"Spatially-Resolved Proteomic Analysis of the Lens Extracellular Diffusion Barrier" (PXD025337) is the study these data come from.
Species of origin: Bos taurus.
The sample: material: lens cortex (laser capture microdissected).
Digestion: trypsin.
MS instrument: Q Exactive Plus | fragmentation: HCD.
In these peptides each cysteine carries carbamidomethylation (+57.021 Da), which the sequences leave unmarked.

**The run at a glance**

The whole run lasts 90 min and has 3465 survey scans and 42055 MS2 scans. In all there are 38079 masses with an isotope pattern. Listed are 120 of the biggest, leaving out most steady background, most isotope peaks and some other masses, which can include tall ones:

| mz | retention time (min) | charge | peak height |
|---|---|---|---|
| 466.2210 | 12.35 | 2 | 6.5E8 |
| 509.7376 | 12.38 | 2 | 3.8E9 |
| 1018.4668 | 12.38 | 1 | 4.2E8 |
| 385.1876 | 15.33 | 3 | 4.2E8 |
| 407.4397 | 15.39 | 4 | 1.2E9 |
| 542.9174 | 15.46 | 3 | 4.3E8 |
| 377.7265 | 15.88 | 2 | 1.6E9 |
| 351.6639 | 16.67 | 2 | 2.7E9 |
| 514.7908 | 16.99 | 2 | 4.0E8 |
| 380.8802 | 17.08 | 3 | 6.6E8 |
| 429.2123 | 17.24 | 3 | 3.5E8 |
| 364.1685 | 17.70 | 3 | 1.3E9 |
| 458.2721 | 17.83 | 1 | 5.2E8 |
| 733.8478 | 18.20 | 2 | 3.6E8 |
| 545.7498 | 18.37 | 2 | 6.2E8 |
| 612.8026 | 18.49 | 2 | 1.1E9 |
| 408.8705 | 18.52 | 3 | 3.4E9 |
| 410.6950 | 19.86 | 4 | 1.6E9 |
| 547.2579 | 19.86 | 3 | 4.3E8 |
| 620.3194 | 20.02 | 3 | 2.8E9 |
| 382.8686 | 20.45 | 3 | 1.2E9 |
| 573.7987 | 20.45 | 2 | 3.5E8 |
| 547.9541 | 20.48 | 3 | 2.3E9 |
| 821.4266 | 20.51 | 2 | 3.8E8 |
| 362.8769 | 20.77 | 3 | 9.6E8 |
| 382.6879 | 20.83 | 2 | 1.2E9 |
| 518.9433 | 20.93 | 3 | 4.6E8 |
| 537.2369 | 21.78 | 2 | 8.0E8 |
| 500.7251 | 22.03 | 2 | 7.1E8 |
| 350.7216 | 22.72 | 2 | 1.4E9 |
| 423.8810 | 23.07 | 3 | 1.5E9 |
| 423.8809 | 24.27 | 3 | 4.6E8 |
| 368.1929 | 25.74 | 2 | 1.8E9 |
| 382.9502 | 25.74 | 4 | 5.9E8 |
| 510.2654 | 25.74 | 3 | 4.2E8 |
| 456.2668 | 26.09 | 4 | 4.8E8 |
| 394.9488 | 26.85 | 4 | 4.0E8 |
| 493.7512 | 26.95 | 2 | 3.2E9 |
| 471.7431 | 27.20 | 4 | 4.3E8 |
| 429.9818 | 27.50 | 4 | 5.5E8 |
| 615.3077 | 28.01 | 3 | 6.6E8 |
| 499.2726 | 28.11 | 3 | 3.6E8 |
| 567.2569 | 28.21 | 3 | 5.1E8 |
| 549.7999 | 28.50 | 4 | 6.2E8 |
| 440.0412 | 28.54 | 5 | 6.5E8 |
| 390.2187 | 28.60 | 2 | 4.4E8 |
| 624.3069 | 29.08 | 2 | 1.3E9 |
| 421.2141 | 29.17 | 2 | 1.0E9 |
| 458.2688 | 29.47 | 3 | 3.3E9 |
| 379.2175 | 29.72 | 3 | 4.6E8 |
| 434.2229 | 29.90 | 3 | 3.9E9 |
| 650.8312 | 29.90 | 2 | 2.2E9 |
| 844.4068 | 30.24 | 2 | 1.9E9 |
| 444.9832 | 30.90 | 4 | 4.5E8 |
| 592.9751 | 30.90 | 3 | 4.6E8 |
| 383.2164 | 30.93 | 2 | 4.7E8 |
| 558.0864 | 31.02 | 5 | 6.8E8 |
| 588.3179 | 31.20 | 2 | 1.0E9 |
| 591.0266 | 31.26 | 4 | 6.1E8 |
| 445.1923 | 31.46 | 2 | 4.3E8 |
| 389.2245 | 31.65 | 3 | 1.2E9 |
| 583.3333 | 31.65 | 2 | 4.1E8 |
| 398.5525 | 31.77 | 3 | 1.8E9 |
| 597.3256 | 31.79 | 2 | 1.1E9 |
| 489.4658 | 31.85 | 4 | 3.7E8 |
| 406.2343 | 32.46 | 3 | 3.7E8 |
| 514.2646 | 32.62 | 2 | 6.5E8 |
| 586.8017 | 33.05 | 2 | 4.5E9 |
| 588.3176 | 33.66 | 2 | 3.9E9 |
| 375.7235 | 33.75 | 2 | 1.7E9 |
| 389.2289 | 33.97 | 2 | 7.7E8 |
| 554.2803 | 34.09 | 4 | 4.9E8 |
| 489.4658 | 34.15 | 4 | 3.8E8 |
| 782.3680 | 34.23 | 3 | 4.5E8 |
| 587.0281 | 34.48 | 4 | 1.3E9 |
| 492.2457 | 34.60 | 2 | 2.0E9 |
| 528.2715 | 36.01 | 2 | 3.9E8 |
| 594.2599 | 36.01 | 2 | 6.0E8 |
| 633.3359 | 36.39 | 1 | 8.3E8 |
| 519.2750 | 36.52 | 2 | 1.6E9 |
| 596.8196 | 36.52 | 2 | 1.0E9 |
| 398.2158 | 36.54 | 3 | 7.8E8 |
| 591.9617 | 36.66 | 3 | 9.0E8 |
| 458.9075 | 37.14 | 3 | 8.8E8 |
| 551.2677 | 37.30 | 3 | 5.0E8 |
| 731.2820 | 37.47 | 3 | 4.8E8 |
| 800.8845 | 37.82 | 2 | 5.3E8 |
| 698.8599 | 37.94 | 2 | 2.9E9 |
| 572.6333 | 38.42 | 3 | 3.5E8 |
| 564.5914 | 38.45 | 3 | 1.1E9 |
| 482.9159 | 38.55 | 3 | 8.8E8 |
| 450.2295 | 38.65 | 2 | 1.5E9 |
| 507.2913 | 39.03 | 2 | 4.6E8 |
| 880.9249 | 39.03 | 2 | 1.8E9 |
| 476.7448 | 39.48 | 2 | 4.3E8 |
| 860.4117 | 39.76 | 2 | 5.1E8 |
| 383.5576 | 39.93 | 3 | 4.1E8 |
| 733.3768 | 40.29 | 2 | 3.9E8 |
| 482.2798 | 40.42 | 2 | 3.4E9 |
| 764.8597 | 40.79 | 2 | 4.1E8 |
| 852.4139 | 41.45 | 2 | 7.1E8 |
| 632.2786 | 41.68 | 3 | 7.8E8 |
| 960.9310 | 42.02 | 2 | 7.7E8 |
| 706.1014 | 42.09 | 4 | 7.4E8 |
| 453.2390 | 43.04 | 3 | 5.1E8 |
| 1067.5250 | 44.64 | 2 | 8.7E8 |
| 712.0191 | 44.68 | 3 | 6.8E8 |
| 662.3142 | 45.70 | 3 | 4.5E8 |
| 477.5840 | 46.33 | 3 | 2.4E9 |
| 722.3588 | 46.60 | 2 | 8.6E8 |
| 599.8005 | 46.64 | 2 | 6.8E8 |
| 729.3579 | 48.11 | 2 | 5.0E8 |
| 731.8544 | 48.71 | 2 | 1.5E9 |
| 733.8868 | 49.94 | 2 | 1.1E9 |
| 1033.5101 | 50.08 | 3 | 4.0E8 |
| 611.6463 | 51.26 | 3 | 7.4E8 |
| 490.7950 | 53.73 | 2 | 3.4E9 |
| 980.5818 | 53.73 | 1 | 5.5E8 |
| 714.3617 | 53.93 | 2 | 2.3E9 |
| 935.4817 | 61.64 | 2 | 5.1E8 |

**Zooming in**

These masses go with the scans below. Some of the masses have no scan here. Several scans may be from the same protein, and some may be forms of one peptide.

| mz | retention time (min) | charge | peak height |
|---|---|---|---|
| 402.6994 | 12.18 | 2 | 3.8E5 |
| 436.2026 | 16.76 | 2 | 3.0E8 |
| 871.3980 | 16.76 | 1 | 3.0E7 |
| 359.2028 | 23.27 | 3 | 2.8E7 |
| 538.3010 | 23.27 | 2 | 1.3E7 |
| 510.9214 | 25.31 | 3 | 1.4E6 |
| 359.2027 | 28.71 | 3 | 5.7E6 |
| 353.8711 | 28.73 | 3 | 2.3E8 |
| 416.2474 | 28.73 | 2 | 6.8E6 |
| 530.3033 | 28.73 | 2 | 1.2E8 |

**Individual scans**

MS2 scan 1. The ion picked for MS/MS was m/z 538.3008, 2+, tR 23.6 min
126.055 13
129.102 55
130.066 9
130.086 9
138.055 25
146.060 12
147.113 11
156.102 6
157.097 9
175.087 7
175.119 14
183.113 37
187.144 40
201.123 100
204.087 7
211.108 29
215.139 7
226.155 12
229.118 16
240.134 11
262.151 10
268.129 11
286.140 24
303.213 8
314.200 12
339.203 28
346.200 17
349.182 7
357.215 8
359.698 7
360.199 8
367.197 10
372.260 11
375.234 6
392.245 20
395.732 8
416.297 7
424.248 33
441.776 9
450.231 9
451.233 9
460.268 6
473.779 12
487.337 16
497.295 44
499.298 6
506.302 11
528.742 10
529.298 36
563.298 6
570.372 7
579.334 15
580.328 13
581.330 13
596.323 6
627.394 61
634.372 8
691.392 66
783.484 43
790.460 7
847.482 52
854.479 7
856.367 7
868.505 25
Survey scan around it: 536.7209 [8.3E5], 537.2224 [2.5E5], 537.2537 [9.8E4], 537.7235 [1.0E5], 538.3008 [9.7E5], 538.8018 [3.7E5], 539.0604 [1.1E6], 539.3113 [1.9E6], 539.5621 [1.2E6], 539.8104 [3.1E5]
Assigned peaks:
147.113 y1
303.213 y2
416.297 y3
487.337 y4
634.372 y5
691.392 y6
346.200 y6^2
790.460 y7
395.732 y7^2
847.482 y8
424.248 y8^2
473.779 y9^2
229.118 b2
286.140 b3
129.102 y1-H2O
130.086 y1-NH3
570.372 y5-CH4SO
627.394 y6-CH4SO
314.200 y6-CH4SO^2
783.484 y8-CH4SO
392.245 y8-CH4SO^2
211.108 b2-H2O
268.129 b3-H2O
367.197 b4-H2O
201.123 a2
506.302 precursor-CH4SO^2
529.298 precursor-H2O^2
157.097 internal VG
Candidates, best first:
1. EVGVGM[Oxidation]ALRK (prob. 99%)
Source protein: Fatty acid-binding protein 5 (FABP5, P55052)

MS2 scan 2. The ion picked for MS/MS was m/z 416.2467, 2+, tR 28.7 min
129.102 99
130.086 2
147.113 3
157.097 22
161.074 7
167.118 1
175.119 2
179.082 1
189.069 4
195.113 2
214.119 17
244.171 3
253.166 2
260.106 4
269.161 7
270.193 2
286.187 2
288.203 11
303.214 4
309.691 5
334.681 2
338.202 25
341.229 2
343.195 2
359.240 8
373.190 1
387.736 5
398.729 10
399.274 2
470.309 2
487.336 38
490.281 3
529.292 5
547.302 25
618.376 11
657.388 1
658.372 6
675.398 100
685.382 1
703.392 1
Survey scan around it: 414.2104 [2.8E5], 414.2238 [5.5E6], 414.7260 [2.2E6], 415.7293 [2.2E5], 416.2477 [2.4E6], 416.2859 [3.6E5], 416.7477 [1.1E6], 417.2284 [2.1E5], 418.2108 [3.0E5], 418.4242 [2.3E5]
Relative to scan 1, the neutral mass is about 244.11 Da lighter. Shared peaks include that scan's y1, y2 and y4.
Assigned peaks:
147.113 y1
303.214 y2
487.336 y4
244.171 y4^2
618.376 y5
309.691 y5^2
675.398 y6
338.202 y6^2
387.736 y7^2
157.097 b2
214.119 b3
685.382 b7
343.195 b7^2
130.086 y1-NH3
286.187 y2-NH3
399.274 y3-NH3
470.309 y4-NH3
658.372 y6-NH3
334.681 b7-NH3^2
129.102 a2
657.388 a7
161.074 internal GM-CO
189.069 internal GM
260.106 internal GMA
270.193 internal LR
341.229 internal ALR
373.190 internal GMAL
Candidates, best first:
1. GVGMALRK (prob. 99%)
Source protein: Fatty acid-binding protein 5 (FABP5, P55052)

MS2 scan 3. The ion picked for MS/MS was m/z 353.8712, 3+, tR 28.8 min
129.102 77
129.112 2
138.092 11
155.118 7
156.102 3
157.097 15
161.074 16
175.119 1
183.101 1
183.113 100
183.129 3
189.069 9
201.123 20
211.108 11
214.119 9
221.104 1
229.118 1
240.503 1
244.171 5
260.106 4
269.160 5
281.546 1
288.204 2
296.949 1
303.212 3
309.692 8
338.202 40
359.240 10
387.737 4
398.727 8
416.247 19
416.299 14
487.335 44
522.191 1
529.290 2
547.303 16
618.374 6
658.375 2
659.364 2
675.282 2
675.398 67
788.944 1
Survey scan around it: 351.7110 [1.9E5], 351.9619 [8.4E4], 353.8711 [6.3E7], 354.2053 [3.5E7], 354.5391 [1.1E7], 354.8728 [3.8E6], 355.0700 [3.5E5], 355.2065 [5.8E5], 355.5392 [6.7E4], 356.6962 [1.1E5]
Compared with scan 1, this peptide measures about 16.00 Da lighter. Recurring here: that scan's b2, y2, y3 and y4. Moved by the same mass, divided by the ion's charge: scan 1's y5 to 618.374, y6 to 675.398, y6^2 to 338.202, y7^2 to 387.737, y8^2 to 416.247.
Assigned peaks:
303.212 y2
416.299 y3
487.335 y4
244.171 y4^2
618.374 y5
309.692 y5^2
675.398 y6
338.202 y6^2
387.737 y7^2
416.247 y8^2
229.118 b2
129.102 y1-H2O
658.375 y6-NH3
211.108 b2-H2O
201.123 a2
157.097 internal VG
161.074 internal GM-CO
189.069 internal GM
214.119 internal GVG
260.106 internal GMA
129.112 imm. R
Candidates, best first:
1. EVGVGMALRK (prob. 99%)
Source protein: Fatty acid-binding protein 5 (FABP5, P55052)

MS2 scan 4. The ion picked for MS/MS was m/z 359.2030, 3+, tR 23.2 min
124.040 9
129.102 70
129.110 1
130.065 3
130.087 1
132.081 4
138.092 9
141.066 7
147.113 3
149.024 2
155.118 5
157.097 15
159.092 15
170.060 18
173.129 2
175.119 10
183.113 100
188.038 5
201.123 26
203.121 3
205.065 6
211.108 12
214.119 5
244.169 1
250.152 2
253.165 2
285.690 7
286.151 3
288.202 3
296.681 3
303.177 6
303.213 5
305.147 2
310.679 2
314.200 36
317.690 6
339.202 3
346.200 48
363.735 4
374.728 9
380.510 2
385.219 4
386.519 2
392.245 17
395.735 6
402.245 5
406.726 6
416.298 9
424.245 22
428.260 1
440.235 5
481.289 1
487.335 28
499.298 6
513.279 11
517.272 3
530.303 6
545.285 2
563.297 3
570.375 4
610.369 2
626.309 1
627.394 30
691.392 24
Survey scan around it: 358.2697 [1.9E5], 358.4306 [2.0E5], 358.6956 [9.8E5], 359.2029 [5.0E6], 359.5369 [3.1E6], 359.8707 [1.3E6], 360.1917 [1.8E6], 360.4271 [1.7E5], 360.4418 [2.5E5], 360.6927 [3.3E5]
The same neutral mass as scan 1, at another charge and at about the same time. Shared peaks include scan 1's y1, y2, y3, y4, y6, y6^2, y7^2 and y8^2.
Assigned peaks:
147.113 y1
303.213 y2
416.298 y3
487.335 y4
244.169 y4^2
317.690 y5^2
691.392 y6
346.200 y6^2
395.735 y7^2
424.245 y8^2
129.102 y1-H2O
130.087 y1-NH3
570.375 y5-CH4SO
285.690 y5-CH4SO^2
627.394 y6-CH4SO
314.200 y6-CH4SO^2
363.735 y7-CH4SO^2
392.245 y8-CH4SO^2
211.108 b2-H2O
201.123 a2
214.119 internal GVG
Candidates, best first:
1. EVGVGM[Oxidation]ALRK (prob. 99%)
Source protein: Fatty acid-binding protein 5 (FABP5, P55052)

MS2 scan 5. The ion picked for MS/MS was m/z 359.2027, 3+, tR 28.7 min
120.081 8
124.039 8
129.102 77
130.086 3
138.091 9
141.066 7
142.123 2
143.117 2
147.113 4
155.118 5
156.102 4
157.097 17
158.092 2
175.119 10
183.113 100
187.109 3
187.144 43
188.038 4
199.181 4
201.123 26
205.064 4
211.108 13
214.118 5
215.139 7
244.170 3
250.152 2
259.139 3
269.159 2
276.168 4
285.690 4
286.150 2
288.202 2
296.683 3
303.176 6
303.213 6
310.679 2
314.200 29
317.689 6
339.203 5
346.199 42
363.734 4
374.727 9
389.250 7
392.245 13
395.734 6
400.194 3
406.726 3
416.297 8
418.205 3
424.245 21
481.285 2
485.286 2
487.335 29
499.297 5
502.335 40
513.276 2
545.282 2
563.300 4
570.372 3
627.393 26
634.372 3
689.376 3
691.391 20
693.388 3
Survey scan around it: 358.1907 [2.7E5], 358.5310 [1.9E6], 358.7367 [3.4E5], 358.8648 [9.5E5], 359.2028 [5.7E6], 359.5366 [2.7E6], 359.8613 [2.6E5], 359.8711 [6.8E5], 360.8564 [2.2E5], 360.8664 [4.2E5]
Same neutral mass as scan 1, in a different charge state, but 5 min later. The peaks in common include that scan's y2, y3, y4, y5, y6, y6^2, y7^2 and y8^2.
Assigned peaks:
147.113 y1
303.213 y2
416.297 y3
487.335 y4
244.170 y4^2
634.372 y5
317.689 y5^2
691.391 y6
346.199 y6^2
395.734 y7^2
424.245 y8^2
129.102 y1-H2O
130.086 y1-NH3
570.372 y5-CH4SO
285.690 y5-CH4SO^2
627.393 y6-CH4SO
314.200 y6-CH4SO^2
363.734 y7-CH4SO^2
392.245 y8-CH4SO^2
211.108 b2-H2O
201.123 a2
214.118 internal GVG
Candidates, best first:
1. EVGVGM[Oxidation]ALRK (prob. 99%)
Source protein: Fatty acid-binding protein 5 (FABP5, P55052)

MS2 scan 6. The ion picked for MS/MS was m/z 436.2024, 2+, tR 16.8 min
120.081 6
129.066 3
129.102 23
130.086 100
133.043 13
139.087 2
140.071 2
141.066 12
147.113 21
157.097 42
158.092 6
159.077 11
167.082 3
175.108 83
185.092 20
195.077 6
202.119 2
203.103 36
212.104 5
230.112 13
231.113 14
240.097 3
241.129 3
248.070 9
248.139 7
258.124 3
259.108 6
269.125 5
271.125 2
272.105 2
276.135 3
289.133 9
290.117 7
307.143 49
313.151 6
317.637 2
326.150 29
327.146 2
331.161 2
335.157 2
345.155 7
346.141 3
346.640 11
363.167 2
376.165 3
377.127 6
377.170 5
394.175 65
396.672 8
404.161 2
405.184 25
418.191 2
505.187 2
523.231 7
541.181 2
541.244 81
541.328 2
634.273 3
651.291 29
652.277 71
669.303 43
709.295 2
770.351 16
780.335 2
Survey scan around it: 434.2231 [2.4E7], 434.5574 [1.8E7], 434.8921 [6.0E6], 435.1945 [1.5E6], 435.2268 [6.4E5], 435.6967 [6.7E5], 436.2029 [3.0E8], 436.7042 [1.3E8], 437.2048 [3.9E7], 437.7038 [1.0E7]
Assigned peaks:
147.113 y1
307.143 y2
394.175 y3
541.244 y4
271.125 y4^2
669.303 y5
335.157 y5^2
770.351 y6
203.103 b2
331.161 b3
129.102 y1-H2O
130.086 y1-NH3
289.133 y2-H2O
290.117 y2-NH3
376.165 y3-H2O
523.231 y4-H2O
651.291 y5-H2O
652.277 y5-NH3
326.150 y5-H2O^2
377.170 y6-NH3^2
185.092 b2-H2O
313.151 b3-H2O
175.108 a2
202.119 internal TQ-CO
212.104 internal TQ-H2O
230.112 internal TQ
248.070 internal SC
248.139 internal QF-CO
276.135 internal QF
345.155 internal QFS-H2O
363.167 internal QFS
120.081 imm. F
133.043 imm. C(cam)
Candidates, best first:
1. TTQFSCK (prob. 99%)
Source protein: Fatty acid-binding protein 5 (FABP5, P55052)

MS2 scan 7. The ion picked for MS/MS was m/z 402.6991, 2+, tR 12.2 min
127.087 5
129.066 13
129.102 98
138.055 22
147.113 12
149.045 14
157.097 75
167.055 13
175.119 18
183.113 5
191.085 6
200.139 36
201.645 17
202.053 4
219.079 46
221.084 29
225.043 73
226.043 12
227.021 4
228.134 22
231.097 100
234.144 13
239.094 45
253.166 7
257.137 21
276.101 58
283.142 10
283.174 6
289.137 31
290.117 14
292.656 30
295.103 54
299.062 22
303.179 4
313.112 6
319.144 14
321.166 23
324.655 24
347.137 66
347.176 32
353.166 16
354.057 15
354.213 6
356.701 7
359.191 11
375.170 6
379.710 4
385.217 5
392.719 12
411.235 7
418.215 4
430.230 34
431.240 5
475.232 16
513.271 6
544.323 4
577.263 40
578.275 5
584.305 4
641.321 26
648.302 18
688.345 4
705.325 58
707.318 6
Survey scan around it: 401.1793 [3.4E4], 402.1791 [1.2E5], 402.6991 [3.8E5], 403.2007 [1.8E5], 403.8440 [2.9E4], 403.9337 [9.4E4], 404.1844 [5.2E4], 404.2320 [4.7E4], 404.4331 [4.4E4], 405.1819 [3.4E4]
Assigned peaks:
231.097 y2
359.191 y3
430.230 y4
577.263 y5
289.137 y5^2
648.302 y6
324.655 y6^2
705.325 y7
353.166 y7^2
157.097 b2
228.134 b3
375.170 b4
257.137 y5-CH4SO^2
584.305 y6-CH4SO
292.656 y6-CH4SO^2
641.321 y7-CH4SO
321.166 y7-CH4SO^2
129.102 a2
200.139 a3
347.176 a4
276.101 internal GAM[Oxidation]
290.117 internal AM[Oxidation]A
347.137 internal GAM[Oxidation]A
418.215 internal AM[Oxidation]AK
Candidates, best first:
1. VGAM[Oxidation]AKPD (prob. 99%)
Source protein: Fatty acid-binding protein 5 (FABP5, P55052)

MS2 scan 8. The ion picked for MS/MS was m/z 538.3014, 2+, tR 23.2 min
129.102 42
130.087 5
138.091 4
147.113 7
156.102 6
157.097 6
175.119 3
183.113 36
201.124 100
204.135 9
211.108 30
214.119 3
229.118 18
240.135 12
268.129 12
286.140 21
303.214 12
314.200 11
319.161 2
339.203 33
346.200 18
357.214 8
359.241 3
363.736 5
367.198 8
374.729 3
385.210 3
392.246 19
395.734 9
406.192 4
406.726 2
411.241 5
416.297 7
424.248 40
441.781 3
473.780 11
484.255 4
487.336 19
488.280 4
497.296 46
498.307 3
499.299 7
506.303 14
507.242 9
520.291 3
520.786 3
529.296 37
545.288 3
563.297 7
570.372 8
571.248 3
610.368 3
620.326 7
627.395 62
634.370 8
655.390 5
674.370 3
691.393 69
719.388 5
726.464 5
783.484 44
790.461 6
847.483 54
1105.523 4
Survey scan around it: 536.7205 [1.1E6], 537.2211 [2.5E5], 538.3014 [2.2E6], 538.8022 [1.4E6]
Same neutral mass as scan 4, in a different charge state and at about the same time. Recurring here: scan 4's y1, y2, y3, y4, y6, y6^2, y7^2 and y8^2.
Assigned peaks:
147.113 y1
303.214 y2
416.297 y3
487.336 y4
634.370 y5
691.393 y6
346.200 y6^2
790.461 y7
395.734 y7^2
847.483 y8
424.248 y8^2
473.780 y9^2
229.118 b2
286.140 b3
385.210 b4
129.102 y1-H2O
130.087 y1-NH3
570.372 y5-CH4SO
627.395 y6-CH4SO
674.370 y6-NH3
314.200 y6-CH4SO^2
726.464 y7-CH4SO
363.736 y7-CH4SO^2
783.484 y8-CH4SO
392.246 y8-CH4SO^2
441.781 y9-CH4SO^2
211.108 b2-H2O
268.129 b3-H2O
367.198 b4-H2O
201.124 a2
357.214 a4
506.303 precursor-CH4SO^2
529.296 precursor-H2O^2
157.097 internal VG
214.119 internal GVG
Candidates, best first:
1. EVGVGM[Oxidation]ALRK (prob. 99%)
Source protein: Fatty acid-binding protein 5 (FABP5, P55052)

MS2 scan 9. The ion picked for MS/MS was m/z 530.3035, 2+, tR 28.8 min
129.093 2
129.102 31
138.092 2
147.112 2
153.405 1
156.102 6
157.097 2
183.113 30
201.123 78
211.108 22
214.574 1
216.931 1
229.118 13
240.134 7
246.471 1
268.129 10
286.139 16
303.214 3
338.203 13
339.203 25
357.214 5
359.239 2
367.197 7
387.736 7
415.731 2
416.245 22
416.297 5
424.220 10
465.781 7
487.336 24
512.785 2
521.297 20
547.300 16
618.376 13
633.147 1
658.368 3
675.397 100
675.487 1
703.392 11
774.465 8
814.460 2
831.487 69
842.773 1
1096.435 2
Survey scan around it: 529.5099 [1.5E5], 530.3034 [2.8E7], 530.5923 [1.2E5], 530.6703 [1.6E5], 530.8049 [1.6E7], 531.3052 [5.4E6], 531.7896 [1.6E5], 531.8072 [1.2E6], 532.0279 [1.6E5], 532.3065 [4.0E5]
The same neutral mass as scan 3, in a different charge state and at about the same time. The peaks in common include scan 3's y2, y3, y4, y5, y6, y6^2, y7^2 and y8^2.
Assigned peaks:
147.112 y1
303.214 y2
416.297 y3
487.336 y4
618.376 y5
675.397 y6
338.203 y6^2
774.465 y7
387.736 y7^2
831.487 y8
416.245 y8^2
465.781 y9^2
229.118 b2
286.139 b3
129.102 y1-H2O
658.368 y6-NH3
814.460 y8-NH3
211.108 b2-H2O
268.129 b3-H2O
367.197 b4-H2O
424.220 b5-H2O
201.123 a2
521.297 precursor-H2O^2
157.097 internal VG
Candidates, best first:
1. EVGVGMALRK (prob. 99%)
Source protein: Fatty acid-binding protein 5 (FABP5, P55052)

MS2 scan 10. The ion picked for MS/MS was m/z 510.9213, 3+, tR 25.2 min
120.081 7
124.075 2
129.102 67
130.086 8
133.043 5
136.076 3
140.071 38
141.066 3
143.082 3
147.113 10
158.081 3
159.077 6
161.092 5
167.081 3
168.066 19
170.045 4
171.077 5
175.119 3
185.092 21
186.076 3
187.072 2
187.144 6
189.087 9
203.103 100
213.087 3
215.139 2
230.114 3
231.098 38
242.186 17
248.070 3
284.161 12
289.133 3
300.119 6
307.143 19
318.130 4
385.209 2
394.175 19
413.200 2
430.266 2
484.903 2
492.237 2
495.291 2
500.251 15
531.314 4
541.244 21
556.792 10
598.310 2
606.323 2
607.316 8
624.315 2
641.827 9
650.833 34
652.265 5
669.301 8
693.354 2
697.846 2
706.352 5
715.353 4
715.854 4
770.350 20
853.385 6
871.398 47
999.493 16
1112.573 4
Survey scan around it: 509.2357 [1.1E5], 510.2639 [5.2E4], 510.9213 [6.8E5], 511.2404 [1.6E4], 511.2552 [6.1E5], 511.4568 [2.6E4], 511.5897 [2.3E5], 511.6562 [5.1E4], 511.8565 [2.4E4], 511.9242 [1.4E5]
Relative to scan 6, the neutral mass is about 659.35 Da heavier. The peaks in common include that scan's y1, y2, y3, y4, y5 and y6.
Assigned peaks:
147.113 y1
307.143 y2
394.175 y3
541.244 y4
669.301 y5
770.350 y6
871.398 y7
999.493 y8
500.251 y8^2
1112.573 y9
556.792 y9^2
607.316 y10^2
650.833 y11^2
715.353 y12^2
231.098 b2
318.130 b3
129.102 y1-H2O
130.086 y1-NH3
289.133 y2-H2O
853.385 y7-H2O
598.310 y10-H2O^2
641.827 y11-H2O^2
706.352 y12-H2O^2
213.087 b2-H2O
300.119 b3-H2O
203.103 a2
161.092 internal ST-CO
171.077 internal ST-H2O
187.144 internal TL-CO
189.087 internal ST
215.139 internal TL
230.114 internal TQ
242.186 internal LK
248.070 internal SC
430.266 internal STLK
120.081 imm. F
133.043 imm. C(cam)
715.854 y12^2+i
Candidates, best first:
1. TESTLKTTQFSCK (prob. 99%)
Source protein: Fatty acid-binding protein 5 (FABP5, P55052)

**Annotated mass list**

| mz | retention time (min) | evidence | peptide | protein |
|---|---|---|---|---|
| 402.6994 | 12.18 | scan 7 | VGAM[Oxidation]AKPD | FABP5 |
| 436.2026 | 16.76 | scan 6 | TTQFSCK | FABP5 |
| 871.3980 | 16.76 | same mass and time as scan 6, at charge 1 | TTQFSCK | FABP5 |
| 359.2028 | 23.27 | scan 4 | EVGVGM[Oxidation]ALRK | FABP5 |
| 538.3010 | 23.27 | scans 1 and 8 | EVGVGM[Oxidation]ALRK | FABP5 |
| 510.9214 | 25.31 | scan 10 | TESTLKTTQFSCK | FABP5 |
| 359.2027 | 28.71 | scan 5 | EVGVGM[Oxidation]ALRK | FABP5 |
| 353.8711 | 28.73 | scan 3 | EVGVGMALRK | FABP5 |
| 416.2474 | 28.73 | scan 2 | GVGMALRK | FABP5 |
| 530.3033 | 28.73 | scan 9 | EVGVGMALRK | FABP5 |

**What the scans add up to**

- Scans 1, 2, 3, 4, 5, 6, 7, 8, 9 and 10: 5 peptides of Fatty acid-binding protein 5 (FABP5, P55052). These scans cover residues 25-42 and 56-68 of its 135 residues.